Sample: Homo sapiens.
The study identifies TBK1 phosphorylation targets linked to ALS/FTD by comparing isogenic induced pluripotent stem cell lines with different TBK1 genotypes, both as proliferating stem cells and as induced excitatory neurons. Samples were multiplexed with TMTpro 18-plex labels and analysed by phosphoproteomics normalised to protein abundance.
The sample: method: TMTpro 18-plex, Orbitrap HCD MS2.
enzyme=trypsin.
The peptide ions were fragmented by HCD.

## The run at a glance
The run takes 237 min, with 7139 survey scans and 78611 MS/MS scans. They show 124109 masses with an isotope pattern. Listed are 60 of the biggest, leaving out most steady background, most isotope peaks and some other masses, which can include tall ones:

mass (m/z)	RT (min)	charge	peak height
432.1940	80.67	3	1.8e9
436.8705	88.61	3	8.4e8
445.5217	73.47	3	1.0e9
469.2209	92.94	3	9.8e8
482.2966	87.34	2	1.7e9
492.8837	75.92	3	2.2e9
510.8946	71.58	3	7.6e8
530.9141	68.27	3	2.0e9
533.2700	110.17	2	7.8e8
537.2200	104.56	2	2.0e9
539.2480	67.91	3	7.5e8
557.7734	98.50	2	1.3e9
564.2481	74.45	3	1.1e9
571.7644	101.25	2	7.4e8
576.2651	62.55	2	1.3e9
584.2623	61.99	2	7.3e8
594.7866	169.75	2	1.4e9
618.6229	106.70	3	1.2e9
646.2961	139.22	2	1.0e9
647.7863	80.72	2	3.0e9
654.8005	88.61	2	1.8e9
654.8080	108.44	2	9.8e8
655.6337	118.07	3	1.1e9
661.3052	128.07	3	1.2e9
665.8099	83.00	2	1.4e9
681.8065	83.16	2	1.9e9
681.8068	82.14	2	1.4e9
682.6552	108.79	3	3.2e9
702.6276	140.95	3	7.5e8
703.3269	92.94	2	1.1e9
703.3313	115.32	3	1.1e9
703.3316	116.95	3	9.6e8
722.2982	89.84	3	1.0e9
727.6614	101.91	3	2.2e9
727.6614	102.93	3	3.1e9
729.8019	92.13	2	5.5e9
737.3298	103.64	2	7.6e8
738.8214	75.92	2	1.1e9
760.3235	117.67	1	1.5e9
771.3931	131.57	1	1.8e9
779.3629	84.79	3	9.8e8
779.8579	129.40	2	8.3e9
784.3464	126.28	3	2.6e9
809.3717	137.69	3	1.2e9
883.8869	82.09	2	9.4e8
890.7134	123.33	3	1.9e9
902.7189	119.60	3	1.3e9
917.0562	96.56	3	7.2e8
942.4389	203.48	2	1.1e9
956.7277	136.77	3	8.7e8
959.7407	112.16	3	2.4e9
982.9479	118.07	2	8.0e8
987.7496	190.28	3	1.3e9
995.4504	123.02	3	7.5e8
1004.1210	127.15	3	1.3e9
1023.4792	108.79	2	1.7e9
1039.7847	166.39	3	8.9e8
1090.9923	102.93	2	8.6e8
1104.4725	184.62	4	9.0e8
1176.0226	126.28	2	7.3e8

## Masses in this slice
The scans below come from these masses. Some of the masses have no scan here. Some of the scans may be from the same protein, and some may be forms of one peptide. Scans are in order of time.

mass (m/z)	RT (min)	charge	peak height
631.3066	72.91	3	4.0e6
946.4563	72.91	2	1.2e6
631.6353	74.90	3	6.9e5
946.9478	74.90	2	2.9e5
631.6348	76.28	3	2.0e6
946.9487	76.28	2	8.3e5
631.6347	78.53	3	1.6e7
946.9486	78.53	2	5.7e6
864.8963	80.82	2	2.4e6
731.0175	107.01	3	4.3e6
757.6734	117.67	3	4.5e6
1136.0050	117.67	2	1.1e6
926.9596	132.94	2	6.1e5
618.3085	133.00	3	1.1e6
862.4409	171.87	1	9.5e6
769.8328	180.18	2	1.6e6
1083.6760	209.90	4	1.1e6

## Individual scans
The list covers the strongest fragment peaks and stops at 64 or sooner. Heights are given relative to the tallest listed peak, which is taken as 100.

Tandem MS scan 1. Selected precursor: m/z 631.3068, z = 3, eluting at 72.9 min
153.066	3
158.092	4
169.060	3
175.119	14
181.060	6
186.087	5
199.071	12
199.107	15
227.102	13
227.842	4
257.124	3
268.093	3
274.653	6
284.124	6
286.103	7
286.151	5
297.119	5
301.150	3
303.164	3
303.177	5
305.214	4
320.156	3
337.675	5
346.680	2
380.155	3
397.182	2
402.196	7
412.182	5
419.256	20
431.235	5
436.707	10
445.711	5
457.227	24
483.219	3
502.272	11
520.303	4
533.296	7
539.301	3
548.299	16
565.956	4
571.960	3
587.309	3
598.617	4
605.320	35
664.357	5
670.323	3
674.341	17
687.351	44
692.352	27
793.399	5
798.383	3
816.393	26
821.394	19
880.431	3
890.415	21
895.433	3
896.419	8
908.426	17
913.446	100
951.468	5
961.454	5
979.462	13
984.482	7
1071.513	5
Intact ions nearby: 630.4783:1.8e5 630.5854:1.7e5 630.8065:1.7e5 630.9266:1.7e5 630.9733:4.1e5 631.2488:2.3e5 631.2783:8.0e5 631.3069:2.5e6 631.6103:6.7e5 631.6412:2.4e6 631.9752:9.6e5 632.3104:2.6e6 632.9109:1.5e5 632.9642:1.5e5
Proposed peptides:
1. (tmtpro)-NEGSESAPEGQAQQR: very strong, 99%
Annotation: {"y_1-NH3": 158.092, "y_1": 175.119, "GQ internal": 186.087, "PE-CO internal": 199.107, "PE internal": 227.102, "QQ internal": 257.124, "PEG internal": 284.124, "y_2-NH3": 286.151, "y_2": 303.177, "cleaved tag": 305.214, "PEGQ internal": 412.182, "b_1": 419.256, "y_3": 431.235, "y_8++": 457.227, "PEGQA internal": 483.219, "y_4": 502.272, "a_2": 520.303, "b_2": 548.299, "b_3-H2O": 587.309, "b_3": 605.320, "a_4": 664.357, "y_6-NH3": 670.323, "b_4-H2O": 674.341, "y_6": 687.351, "b_4": 692.352, "a_5": 793.399, "y_7-H2O": 798.383, "y_7": 816.393, "b_5": 821.394, "a_6": 880.431, "b_6-H2O": 890.415, "y_8-H2O": 895.433, "y_8-NH3": 896.419, "b_6": 908.426, "y_8": 913.446, "a_7": 951.468, "b_7-H2O": 961.454, "b_7": 979.462, "y_9": 984.482, "y_10": 1071.513}

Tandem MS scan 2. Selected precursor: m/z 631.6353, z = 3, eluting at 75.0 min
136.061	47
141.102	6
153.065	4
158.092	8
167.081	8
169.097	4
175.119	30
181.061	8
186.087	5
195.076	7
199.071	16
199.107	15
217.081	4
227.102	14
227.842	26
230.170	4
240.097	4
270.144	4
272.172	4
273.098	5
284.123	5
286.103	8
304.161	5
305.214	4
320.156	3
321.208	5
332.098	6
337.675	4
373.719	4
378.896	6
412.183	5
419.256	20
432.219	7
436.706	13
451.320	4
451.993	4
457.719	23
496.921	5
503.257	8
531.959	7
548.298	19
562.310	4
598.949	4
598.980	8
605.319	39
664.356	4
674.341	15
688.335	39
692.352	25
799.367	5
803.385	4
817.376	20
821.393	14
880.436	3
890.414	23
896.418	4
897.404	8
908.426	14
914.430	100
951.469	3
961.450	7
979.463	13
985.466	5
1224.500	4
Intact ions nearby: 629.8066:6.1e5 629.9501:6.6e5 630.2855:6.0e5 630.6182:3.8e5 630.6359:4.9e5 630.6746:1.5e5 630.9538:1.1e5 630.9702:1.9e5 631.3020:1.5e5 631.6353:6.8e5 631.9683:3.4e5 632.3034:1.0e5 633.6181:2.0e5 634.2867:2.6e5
Against scan 1, the neutral mass is about 0.99 Da heavier. Recurring here: that scan's b_1, b_2, b_3, b_4, b_5, b_6, b_7 and y_1. Shifted by that mass: that scan's y_2 to 304.161, y_3 to 432.219, y_4 to 503.257, y_6 to 688.335, y_7 to 817.376.
Proposed peptides:
1. (tmtpro)-NEGSESAPEGQAQQ(deam)R: strong, 95%
Annotation: {"AP-CO internal": 141.102, "y_1-NH3": 158.092, "AP internal": 169.097, "y_1": 175.119, "GQ internal": 186.087, "SE-H2O internal": 199.071, "PE-CO internal": 199.107, "SE internal": 217.081, "PE internal": 227.102, "PEG internal": 284.123, "y_2": 304.161, "cleaved tag": 305.214, "PEGQ internal": 412.183, "b_1": 419.256, "y_3": 432.219, "y_8++": 457.719, "y_4": 503.257, "b_2": 548.298, "b_3": 605.319, "a_4": 664.356, "b_4-H2O": 674.341, "y_6": 688.335, "b_4": 692.352, "y_7-H2O": 799.367, "b_5-H2O": 803.385, "y_7": 817.376, "b_5": 821.393, "a_6": 880.436, "b_6-H2O": 890.414, "y_8-H2O": 896.418, "y_8-NH3": 897.404, "b_6": 908.426, "y_8": 914.430, "a_7": 951.469, "b_7-H2O": 961.450, "b_7": 979.463, "y_9": 985.466}

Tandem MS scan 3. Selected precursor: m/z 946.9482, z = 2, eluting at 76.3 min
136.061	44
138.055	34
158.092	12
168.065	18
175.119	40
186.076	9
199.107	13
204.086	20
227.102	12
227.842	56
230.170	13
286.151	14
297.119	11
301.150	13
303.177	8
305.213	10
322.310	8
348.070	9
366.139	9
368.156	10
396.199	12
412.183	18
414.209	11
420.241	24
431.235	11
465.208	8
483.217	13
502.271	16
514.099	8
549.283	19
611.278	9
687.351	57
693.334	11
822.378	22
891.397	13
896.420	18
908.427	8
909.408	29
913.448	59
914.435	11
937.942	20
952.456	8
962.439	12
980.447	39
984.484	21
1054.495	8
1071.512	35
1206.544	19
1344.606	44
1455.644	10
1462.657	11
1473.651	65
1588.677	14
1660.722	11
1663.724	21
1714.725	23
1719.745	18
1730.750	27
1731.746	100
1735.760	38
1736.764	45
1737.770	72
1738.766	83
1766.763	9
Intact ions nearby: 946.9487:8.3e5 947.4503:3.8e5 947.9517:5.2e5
Against scan 1, the neutral mass is about 0.98 Da heavier. Recurring here: that scan's y_1, y_2, y_3, y_4, y_6, y_8, y_9 and y_10. Moved by the same mass: that scan's b_1 to 420.241, b_2 to 549.283, b_4 to 693.334, b_5 to 822.378, b_6 to 909.408.
Proposed peptides:
1. (tmtpro)-N(deam)EGSESAPEGQAQQR: very strong, 99%
Annotation: {"y_1-NH3": 158.092, "y_1": 175.119, "PE-CO internal": 199.107, "PE internal": 227.102, "y_2-NH3": 286.151, "y_2": 303.177, "cleaved tag": 305.213, "PEGQ internal": 412.183, "y_3-NH3": 414.209, "b_1": 420.241, "y_3": 431.235, "PEGQA internal": 483.217, "y_4": 502.271, "b_2": 549.283, "PEGQAQ internal": 611.278, "y_6": 687.351, "b_4": 693.334, "b_5": 822.378, "b_6-H2O": 891.397, "y_8-NH3": 896.420, "b_6": 909.408, "y_8": 913.448, "parent-H2O++": 937.942, "a_7": 952.456, "b_7-H2O": 962.439, "b_7": 980.447, "y_9": 984.484, "y_10-NH3": 1054.495, "y_10": 1071.512, "b_9": 1206.544, "y_13": 1344.606, "y_14-H2O": 1455.644, "b_12": 1462.657, "y_14": 1473.651}

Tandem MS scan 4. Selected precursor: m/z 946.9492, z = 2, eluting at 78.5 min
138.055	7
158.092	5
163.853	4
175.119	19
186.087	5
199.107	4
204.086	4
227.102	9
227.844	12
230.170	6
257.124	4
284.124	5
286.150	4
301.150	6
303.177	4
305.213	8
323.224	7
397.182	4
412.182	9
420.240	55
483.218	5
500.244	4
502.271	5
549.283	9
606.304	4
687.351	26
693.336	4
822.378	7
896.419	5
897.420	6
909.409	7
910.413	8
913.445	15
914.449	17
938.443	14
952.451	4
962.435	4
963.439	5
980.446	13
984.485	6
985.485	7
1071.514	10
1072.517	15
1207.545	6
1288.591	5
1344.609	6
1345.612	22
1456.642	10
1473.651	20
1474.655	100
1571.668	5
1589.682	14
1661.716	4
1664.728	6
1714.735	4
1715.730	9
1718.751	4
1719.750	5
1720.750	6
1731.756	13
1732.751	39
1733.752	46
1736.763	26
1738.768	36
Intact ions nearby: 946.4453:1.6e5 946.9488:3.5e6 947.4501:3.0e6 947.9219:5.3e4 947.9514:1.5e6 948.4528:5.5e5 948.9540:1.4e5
Same precursor as scan 3, but 2 min later. Shared peaks include that scan's y_2, y_4, y_6, y_8, y_9, y_10, y_13 and y_14.
Proposed peptides:
1. (tmtpro)-N(deam)EGSESAPEGQAQQR: very strong, 99%
Annotation: {"y_1-NH3": 158.092, "y_1": 175.119, "GQA internal": 257.124, "PEG internal": 284.124, "y_2-NH3": 286.150, "y_2": 303.177, "cleaved tag": 305.213, "PEGQ internal": 412.182, "b_1": 420.240, "PEGQA internal": 483.218, "y_4": 502.271, "b_2": 549.283, "b_3": 606.304, "y_6": 687.351, "b_4": 693.336, "b_5": 822.378, "y_8-NH3": 896.419, "b_6": 909.409, "y_8": 913.445, "y_8 13C": 914.449, "a_7": 952.451, "b_7-H2O": 962.435, "b_7": 980.446, "y_9": 984.485, "y_9 13C": 985.485, "y_10": 1071.514, "y_13": 1344.609, "y_14": 1473.651}

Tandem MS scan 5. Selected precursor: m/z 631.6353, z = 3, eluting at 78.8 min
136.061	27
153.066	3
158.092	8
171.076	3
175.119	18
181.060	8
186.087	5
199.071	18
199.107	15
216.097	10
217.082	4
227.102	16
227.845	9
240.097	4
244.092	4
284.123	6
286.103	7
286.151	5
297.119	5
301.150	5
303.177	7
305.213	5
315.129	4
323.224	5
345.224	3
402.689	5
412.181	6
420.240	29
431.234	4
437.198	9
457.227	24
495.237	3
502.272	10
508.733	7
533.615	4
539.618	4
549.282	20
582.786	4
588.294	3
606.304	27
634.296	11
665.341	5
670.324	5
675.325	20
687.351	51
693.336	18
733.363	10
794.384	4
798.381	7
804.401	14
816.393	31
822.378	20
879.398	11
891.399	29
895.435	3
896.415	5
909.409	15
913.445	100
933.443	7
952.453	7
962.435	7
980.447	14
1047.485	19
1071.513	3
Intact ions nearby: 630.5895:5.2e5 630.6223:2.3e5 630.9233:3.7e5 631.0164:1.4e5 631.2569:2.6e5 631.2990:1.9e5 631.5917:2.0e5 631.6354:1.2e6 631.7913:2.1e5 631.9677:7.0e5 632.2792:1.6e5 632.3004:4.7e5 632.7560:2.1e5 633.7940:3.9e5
The same neutral mass as scan 4, in a different charge state and at about the same time. The peaks in common include scan 4's b_6, b_7, y_1, y_2, y_4, y_6, y_8 and y_10.
Proposed peptides:
1. (tmtpro)-N(deam)EGSESAPEGQAQQR: very strong, 99%
Annotation: {"y_1-NH3": 158.092, "y_1": 175.119, "GQ internal": 186.087, "SE-H2O internal": 199.071, "PE-CO internal": 199.107, "SE internal": 217.082, "PE internal": 227.102, "PEG internal": 284.123, "y_2-NH3": 286.151, "EGQ-H2O internal": 297.119, "y_2": 303.177, "cleaved tag": 305.213, "EGQ internal": 315.129, "PEGQ internal": 412.181, "b_1": 420.240, "y_3": 431.234, "y_8++": 457.227, "y_4": 502.272, "b_2": 549.282, "b_3-H2O": 588.294, "b_3": 606.304, "a_4": 665.341, "y_6-NH3": 670.324, "b_4-H2O": 675.325, "y_6": 687.351, "b_4": 693.336, "a_5": 794.384, "y_7-H2O": 798.381, "y_7": 816.393, "b_5": 822.378, "b_6-H2O": 891.399, "y_8-H2O": 895.435, "y_8-NH3": 896.415, "b_6": 909.409, "y_8": 913.445, "a_7": 952.453, "b_7-H2O": 962.435, "b_7": 980.447, "y_10": 1071.513}

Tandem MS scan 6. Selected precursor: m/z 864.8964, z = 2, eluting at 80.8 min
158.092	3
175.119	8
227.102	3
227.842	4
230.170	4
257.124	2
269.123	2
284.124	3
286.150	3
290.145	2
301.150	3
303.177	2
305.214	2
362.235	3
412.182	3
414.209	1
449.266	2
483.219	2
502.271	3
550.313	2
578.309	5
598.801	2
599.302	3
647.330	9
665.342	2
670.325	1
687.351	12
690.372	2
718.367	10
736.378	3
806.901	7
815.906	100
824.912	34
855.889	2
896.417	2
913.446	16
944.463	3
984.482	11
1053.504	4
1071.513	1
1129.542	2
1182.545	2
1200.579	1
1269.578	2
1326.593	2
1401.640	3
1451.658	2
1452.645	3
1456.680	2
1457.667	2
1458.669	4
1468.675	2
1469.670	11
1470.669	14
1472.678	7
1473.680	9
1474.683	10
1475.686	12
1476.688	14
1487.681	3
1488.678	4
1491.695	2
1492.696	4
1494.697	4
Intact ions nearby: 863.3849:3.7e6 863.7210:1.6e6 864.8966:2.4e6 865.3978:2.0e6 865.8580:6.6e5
Compared with scan 1, the neutral mass is about 163.12 Da lighter. The peaks in common include that scan's y_1, y_2, y_4, y_6, y_8 and y_9.
Proposed peptides:
1. (tmtpro)-GSES(ph)APEGQAQQR: very strong, 99%
Annotation: {"y_1-NH3": 158.092, "y_1": 175.119, "PE internal": 227.102, "QQ internal": 257.124, "PEG internal": 284.124, "y_2-NH3": 286.150, "y_2": 303.177, "cleaved tag": 305.214, "b_1": 362.235, "PEGQ internal": 412.182, "y_3-NH3": 414.209, "b_2": 449.266, "PEGQA internal": 483.219, "y_4": 502.271, "a_3": 550.313, "b_3": 578.309, "b_4-H3PO4": 647.330, "y_6-NH3": 670.325, "y_6": 687.351, "b_5-H3PO4": 718.367, "parent-H3PO4++": 815.906, "parent-H2O++": 855.889, "y_8-NH3": 896.417, "y_8": 913.446, "b_7-H3PO4": 944.463, "y_9": 984.482, "y_10-H3PO4": 1053.504, "b_9-H3PO4": 1129.542, "y_11-H3PO4": 1182.545, "b_10-H3PO4": 1200.579, "y_12-H3PO4": 1269.578}

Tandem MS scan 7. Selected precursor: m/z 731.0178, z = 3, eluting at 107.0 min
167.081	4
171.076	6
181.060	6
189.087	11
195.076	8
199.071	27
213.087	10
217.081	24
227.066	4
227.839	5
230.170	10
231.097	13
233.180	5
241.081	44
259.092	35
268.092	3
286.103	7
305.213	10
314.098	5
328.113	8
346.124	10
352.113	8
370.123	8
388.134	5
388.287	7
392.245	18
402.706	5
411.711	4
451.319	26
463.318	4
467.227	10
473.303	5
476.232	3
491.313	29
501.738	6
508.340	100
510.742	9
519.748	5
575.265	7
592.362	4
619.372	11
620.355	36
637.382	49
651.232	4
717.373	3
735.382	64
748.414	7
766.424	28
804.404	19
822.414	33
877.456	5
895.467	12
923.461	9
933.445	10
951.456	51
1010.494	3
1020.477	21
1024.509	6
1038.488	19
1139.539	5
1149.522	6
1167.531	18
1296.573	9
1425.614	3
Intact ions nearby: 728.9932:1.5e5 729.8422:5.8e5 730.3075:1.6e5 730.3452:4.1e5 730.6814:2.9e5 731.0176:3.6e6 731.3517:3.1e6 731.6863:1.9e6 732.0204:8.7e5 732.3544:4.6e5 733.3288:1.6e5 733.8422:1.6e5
Proposed peptides:
1. (tmtpro)-SVEDSESEEEEEGK(tmtpro): very strong, 99%
Annotation: {"SE-CO internal": 189.087, "SE-H2O internal": 199.071, "SE internal": 217.081, "EE-CO internal": 231.097, "EE-H2O internal": 241.081, "EE internal": 259.092, "cleaved tag": 305.213, "ESE-H2O internal": 328.113, "ESE internal": 346.124, "EEE-H2O internal": 370.123, "EEE internal": 388.134, "b_1": 392.245, "y_1": 451.319, "a_2": 463.318, "b_2-H2O": 473.303, "b_2": 491.313, "y_2": 508.340, "a_3": 592.362, "y_3-H2O": 619.372, "b_3": 620.355, "y_3": 637.382, "b_4-H2O": 717.373, "b_4": 735.382, "y_4-H2O": 748.414, "y_4": 766.424, "b_5-H2O": 804.404, "b_5": 822.414, "y_5-H2O": 877.456, "y_5": 895.467, "a_6": 923.461, "b_6-H2O": 933.445, "b_6": 951.456, "a_7": 1010.494, "b_7-H2O": 1020.477, "y_6": 1024.509, "b_7": 1038.488, "a_8": 1139.539, "b_8-H2O": 1149.522, "b_8": 1167.531, "b_9": 1296.573, "b_10": 1425.614}

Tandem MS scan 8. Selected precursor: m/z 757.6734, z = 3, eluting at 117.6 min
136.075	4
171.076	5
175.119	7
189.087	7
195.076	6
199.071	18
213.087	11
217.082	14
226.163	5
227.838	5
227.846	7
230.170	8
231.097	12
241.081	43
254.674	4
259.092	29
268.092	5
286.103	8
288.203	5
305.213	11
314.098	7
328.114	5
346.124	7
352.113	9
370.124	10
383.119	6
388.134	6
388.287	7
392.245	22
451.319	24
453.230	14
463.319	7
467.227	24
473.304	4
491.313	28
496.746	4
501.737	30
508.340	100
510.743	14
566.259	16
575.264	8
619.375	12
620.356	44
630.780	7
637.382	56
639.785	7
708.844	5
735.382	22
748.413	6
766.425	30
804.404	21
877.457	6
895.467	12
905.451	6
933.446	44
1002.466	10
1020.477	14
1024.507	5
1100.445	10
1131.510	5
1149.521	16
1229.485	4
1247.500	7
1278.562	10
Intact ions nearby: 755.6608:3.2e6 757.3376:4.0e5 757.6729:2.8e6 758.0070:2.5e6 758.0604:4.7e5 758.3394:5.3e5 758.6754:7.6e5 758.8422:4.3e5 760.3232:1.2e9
Against scan 7, the neutral mass is about 79.97 Da heavier. Recurring here: that scan's b_3, b_4, y_1, y_2, y_3, y_4, y_5 and y_6. Shifted by that mass: scan 7's b_8 to 1247.500.
Proposed peptides:
1. (tmtpro)-SVEDS(ph)ESEEEEEGK(tmtpro): very strong, 99%
Annotation: {"ES-CO internal": 189.087, "ES-H2O internal": 199.071, "ES internal": 217.082, "y_1++": 226.163, "EE-CO internal": 231.097, "EE-H2O internal": 241.081, "y_2++": 254.674, "EE internal": 259.092, "cleaved tag": 305.213, "ESE-H2O internal": 328.114, "ESE internal": 346.124, "EEE-H2O internal": 370.124, "EEE internal": 388.134, "b_1": 392.245, "y_1": 451.319, "a_2": 463.319, "b_2-H2O": 473.304, "b_2": 491.313, "y_2": 508.340, "y_3-H2O": 619.375, "b_3": 620.356, "y_3": 637.382, "b_4": 735.382, "y_4-H2O": 748.413, "y_4": 766.425, "b_5-H3PO4": 804.404, "y_5-H2O": 877.457, "y_5": 895.467, "b_6-H3PO4": 933.446, "b_7-H3PO4": 1020.477, "y_6": 1024.507, "b_7-H2O": 1100.445, "b_8-H3PO4": 1149.521, "b_8-H2O": 1229.485, "b_8": 1247.500, "b_9-H3PO4": 1278.562}

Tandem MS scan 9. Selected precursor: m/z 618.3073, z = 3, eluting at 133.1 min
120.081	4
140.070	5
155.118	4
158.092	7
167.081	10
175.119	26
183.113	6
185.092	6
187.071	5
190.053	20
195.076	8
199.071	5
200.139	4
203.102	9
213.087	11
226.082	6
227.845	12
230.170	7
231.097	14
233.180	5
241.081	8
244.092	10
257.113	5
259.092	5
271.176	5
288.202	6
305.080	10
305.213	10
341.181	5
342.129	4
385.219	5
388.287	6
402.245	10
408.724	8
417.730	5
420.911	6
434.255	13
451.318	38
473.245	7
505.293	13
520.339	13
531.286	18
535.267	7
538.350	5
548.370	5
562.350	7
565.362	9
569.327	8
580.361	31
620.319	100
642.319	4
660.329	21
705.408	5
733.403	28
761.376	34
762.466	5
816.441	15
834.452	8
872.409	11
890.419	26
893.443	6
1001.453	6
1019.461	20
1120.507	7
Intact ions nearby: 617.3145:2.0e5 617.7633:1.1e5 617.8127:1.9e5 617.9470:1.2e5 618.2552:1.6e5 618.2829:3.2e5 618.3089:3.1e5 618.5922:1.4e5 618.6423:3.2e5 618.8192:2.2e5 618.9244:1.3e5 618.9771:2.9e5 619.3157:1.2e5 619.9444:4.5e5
Proposed peptides:
1. (tmtpro)-EADLTEETEENLR: very strong, 99%
Annotation: {"y_1-NH3": 158.092, "y_1": 175.119, "AD internal": 187.071, "TE-CO internal": 203.102, "TE-H2O internal": 213.087, "EN-H2O internal": 226.082, "TE internal": 231.097, "EE-H2O internal": 241.081, "EN internal": 244.092, "EE internal": 259.092, "y_2-NH3": 271.176, "y_2": 288.202, "cleaved tag": 305.213, "y_3-NH3": 385.219, "y_3": 402.245, "b_1": 434.255, "b_2": 505.293, "y_4": 531.286, "b_3": 620.319, "y_5-H2O": 642.319, "y_5": 660.329, "a_4": 705.408, "b_4": 733.403, "y_6": 761.376, "b_5-H2O": 816.441, "b_5": 834.452, "y_7-H2O": 872.409, "y_7": 890.419, "y_8-H2O": 1001.453, "y_8": 1019.461, "y_9": 1120.507}

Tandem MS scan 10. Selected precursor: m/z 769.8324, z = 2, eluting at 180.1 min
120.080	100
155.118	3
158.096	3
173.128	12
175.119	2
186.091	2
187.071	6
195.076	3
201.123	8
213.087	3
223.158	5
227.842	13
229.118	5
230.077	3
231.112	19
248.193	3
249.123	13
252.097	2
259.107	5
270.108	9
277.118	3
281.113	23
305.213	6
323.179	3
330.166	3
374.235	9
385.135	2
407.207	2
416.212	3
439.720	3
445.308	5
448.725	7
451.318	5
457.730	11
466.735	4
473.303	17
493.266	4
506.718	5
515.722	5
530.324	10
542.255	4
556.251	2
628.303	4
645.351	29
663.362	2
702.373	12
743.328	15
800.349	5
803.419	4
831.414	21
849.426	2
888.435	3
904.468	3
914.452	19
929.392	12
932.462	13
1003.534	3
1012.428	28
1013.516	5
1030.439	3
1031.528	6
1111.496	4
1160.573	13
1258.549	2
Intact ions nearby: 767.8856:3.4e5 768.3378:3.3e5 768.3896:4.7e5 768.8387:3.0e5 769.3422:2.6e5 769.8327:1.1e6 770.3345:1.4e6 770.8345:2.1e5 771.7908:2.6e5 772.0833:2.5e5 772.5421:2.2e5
Proposed peptides:
1. (tmtpro)-S(ph)VGDGETVEFD: very strong, 99%
Annotation: {"immonium F": 120.080, "TV-CO internal": 173.128, "GE internal": 187.071, "TV internal": 201.123, "VE internal": 229.118, "GDG internal": 230.077, "EF-CO internal": 249.123, "EF-H2O internal": 259.107, "EF internal": 277.118, "y_2": 281.113, "cleaved tag": 305.213, "ETV internal": 330.166, "b_2-H3PO4": 473.303, "b_3-H3PO4": 530.324, "b_3": 628.303, "b_4-H3PO4": 645.351, "b_5-H3PO4": 702.373, "b_4": 743.328, "b_5": 800.349, "b_6-H3PO4": 831.414, "b_6": 929.392, "b_7-H3PO4": 932.462, "b_7-H2O": 1012.428, "b_7": 1030.439, "b_8-H3PO4": 1031.528, "b_8-H2O": 1111.496, "b_9-H3PO4": 1160.573, "b_9": 1258.549}

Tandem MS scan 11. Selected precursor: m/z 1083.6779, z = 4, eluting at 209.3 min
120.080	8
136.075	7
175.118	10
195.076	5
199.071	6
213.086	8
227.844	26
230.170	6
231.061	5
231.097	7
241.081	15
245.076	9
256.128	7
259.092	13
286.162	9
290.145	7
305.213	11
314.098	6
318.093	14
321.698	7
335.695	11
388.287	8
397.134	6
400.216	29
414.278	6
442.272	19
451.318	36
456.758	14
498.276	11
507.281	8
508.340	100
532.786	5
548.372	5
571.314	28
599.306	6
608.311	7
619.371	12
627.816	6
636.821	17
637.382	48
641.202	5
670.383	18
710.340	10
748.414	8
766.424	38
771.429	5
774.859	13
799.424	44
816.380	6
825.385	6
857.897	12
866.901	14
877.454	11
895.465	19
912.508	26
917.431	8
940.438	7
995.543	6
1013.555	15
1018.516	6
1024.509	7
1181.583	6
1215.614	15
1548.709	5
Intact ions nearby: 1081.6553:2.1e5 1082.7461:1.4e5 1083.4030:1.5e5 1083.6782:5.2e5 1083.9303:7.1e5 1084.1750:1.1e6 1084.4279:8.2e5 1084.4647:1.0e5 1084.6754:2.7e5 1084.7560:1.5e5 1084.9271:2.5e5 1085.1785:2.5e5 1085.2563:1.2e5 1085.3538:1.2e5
Against scan 8, the neutral mass is about 2060.68 Da heavier. Recurring here: that scan's y_1, y_2, y_3, y_4, y_5 and y_6.
Proposed peptides:
1. (tmtpro)-HEVEITSDGM(ox)ETT(ph)FIDS(ph)VEDS(ph)ES(ph)EEEEEGK(tmtpro): weak, 55%
2. (tmtpro)-HEVEITSDGM(ox)ET(ph)TFIDS(ph)VEDS(ph)ES(ph)EEEEEGK(tmtpro): weak, 45%
Annotation (first sequence): {"immonium F": 120.080, "ET-H2O internal": 213.086, "ET internal": 231.097, "EE-H2O internal": 241.081, "ED internal": 245.076, "EE internal": 259.092, "b_2++": 286.162, "cleaved tag": 305.213, "b_3++": 335.695, "b_4++": 400.216, "a_1": 414.278, "b_1": 442.272, "y_1": 451.318, "b_5++": 456.758, "b_6-H2O++": 498.276, "b_6++": 507.281, "y_2": 508.340, "b_2": 571.314, "b_8-H2O++": 599.306, "b_8++": 608.311, "y_3-H2O": 619.371, "b_9-H2O++": 627.816, "b_9++": 636.821, "y_3": 637.382, "b_3": 670.383, "b_10++": 710.340, "y_4-H2O": 748.414, "y_4": 766.424, "a_4": 771.429, "b_11++": 774.859, "b_4": 799.424, "b_12-H2O++": 816.380, "b_12++": 825.385, "b_13-H3PO4++": 866.901, "y_5-H2O": 877.454, "y_5": 895.465, "b_5": 912.508, "b_14-H3PO4++": 940.438, "b_6-H2O": 995.543, "b_6": 1013.555, "y_6": 1024.509, "b_8": 1215.614, "b_11": 1548.709}

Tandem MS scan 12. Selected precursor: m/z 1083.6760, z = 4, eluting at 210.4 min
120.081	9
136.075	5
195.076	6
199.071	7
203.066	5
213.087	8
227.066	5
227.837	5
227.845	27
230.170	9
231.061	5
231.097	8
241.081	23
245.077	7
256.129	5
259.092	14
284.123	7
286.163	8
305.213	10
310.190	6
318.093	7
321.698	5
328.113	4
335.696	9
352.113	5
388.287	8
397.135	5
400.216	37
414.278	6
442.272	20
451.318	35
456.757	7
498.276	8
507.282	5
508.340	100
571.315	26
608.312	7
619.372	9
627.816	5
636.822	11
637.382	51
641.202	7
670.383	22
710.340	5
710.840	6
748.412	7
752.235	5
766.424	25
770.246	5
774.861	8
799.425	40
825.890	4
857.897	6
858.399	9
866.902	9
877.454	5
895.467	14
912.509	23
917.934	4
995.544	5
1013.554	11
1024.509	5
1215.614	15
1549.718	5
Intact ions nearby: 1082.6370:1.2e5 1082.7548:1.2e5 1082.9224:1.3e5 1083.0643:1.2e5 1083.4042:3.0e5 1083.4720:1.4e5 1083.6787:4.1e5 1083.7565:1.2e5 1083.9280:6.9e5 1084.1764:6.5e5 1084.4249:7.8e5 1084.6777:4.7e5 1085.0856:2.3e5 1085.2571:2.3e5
Proposed peptides:
1. (tmtpro)-HEVEITSDGM(ox)ETT(ph)FIDS(ph)VEDS(ph)ES(ph)EEEEEGK(tmtpro): weak, 45%
2. (tmtpro)-HEVEITSDGM(ox)ET(ph)TFIDS(ph)VEDS(ph)ES(ph)EEEEEGK(tmtpro): weak, 40%
Annotation (first sequence): {"immonium F": 120.081, "SD internal": 203.066, "ET-H2O internal": 213.087, "ED-H2O internal": 227.066, "ET internal": 231.097, "EE-H2O internal": 241.081, "ED internal": 245.077, "EE internal": 259.092, "b_2++": 286.163, "cleaved tag": 305.213, "y_3-H2O++": 310.190, "b_3++": 335.696, "b_4++": 400.216, "a_1": 414.278, "b_1": 442.272, "y_1": 451.318, "b_5++": 456.757, "b_6-H2O++": 498.276, "b_6++": 507.282, "y_2": 508.340, "b_2": 571.315, "b_8++": 608.312, "y_3-H2O": 619.372, "b_9-H2O++": 627.816, "b_9++": 636.822, "y_3": 637.382, "b_3": 670.383, "b_10++": 710.340, "b_10++ 13C": 710.840, "y_4-H2O": 748.412, "y_4": 766.424, "b_11++": 774.861, "b_4": 799.425, "b_13-H3PO4++": 866.902, "y_5-H2O": 877.454, "y_5": 895.467, "b_5": 912.509, "b_6-H2O": 995.544, "b_6": 1013.554, "y_6": 1024.509, "b_8": 1215.614}

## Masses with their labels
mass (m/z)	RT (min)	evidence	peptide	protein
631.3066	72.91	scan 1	(tmtpro)-NEGSESAPEGQAQQR	YBX1
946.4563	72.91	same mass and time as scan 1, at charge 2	(tmtpro)-NEGSESAPEGQAQQR	YBX1
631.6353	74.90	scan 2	(tmtpro)-NEGSESAPEGQAQQ(deam)R	YBX1
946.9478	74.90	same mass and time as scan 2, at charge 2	(tmtpro)-NEGSESAPEGQAQQ(deam)R	YBX1
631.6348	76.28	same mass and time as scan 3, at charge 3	(tmtpro)-N(deam)EGSESAPEGQAQQR	YBX1
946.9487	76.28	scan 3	(tmtpro)-N(deam)EGSESAPEGQAQQR	YBX1
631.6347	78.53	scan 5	(tmtpro)-N(deam)EGSESAPEGQAQQR	YBX1
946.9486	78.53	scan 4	(tmtpro)-N(deam)EGSESAPEGQAQQR	YBX1
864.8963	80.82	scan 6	(tmtpro)-GSES(ph)APEGQAQQR	YBX1
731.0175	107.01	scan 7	(tmtpro)-SVEDSESEEEEEGK(tmtpro)	L1TD1
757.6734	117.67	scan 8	(tmtpro)-SVEDS(ph)ESEEEEEGK(tmtpro)	L1TD1
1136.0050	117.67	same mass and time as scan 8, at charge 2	(tmtpro)-SVEDS(ph)ESEEEEEGK(tmtpro)	L1TD1
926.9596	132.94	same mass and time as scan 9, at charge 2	(tmtpro)-EADLTEETEENLR	L1TD1
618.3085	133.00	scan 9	(tmtpro)-EADLTEETEENLR	L1TD1
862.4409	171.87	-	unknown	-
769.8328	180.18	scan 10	(tmtpro)-S(ph)VGDGETVEFD	YBX1 (or a close relative)
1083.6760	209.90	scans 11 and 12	(tmtpro)-HEVEITSDGM(ox)ETT(ph)FIDS(ph)VEDS(ph)ES(ph)EEEEEGK(tmtpro) (site uncertain)	L1TD1

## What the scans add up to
- Scans 1, 2, 3, 4, 5, 6 and 10: 3 peptides of Y-box-binding protein 1 (YBX1, P67809). These scans cover residues 102-112 and 171-185 of its 324 residues. 1 of the peptides could also come from a close relative.
- Scans 7, 8, 9, 11 and 12: 3 peptides of LINE-1 type transposase domain-containing protein 1 (L1TD1, Q5T7N2). These scans cover residues 456-485 and 606-618 of its 865 residues.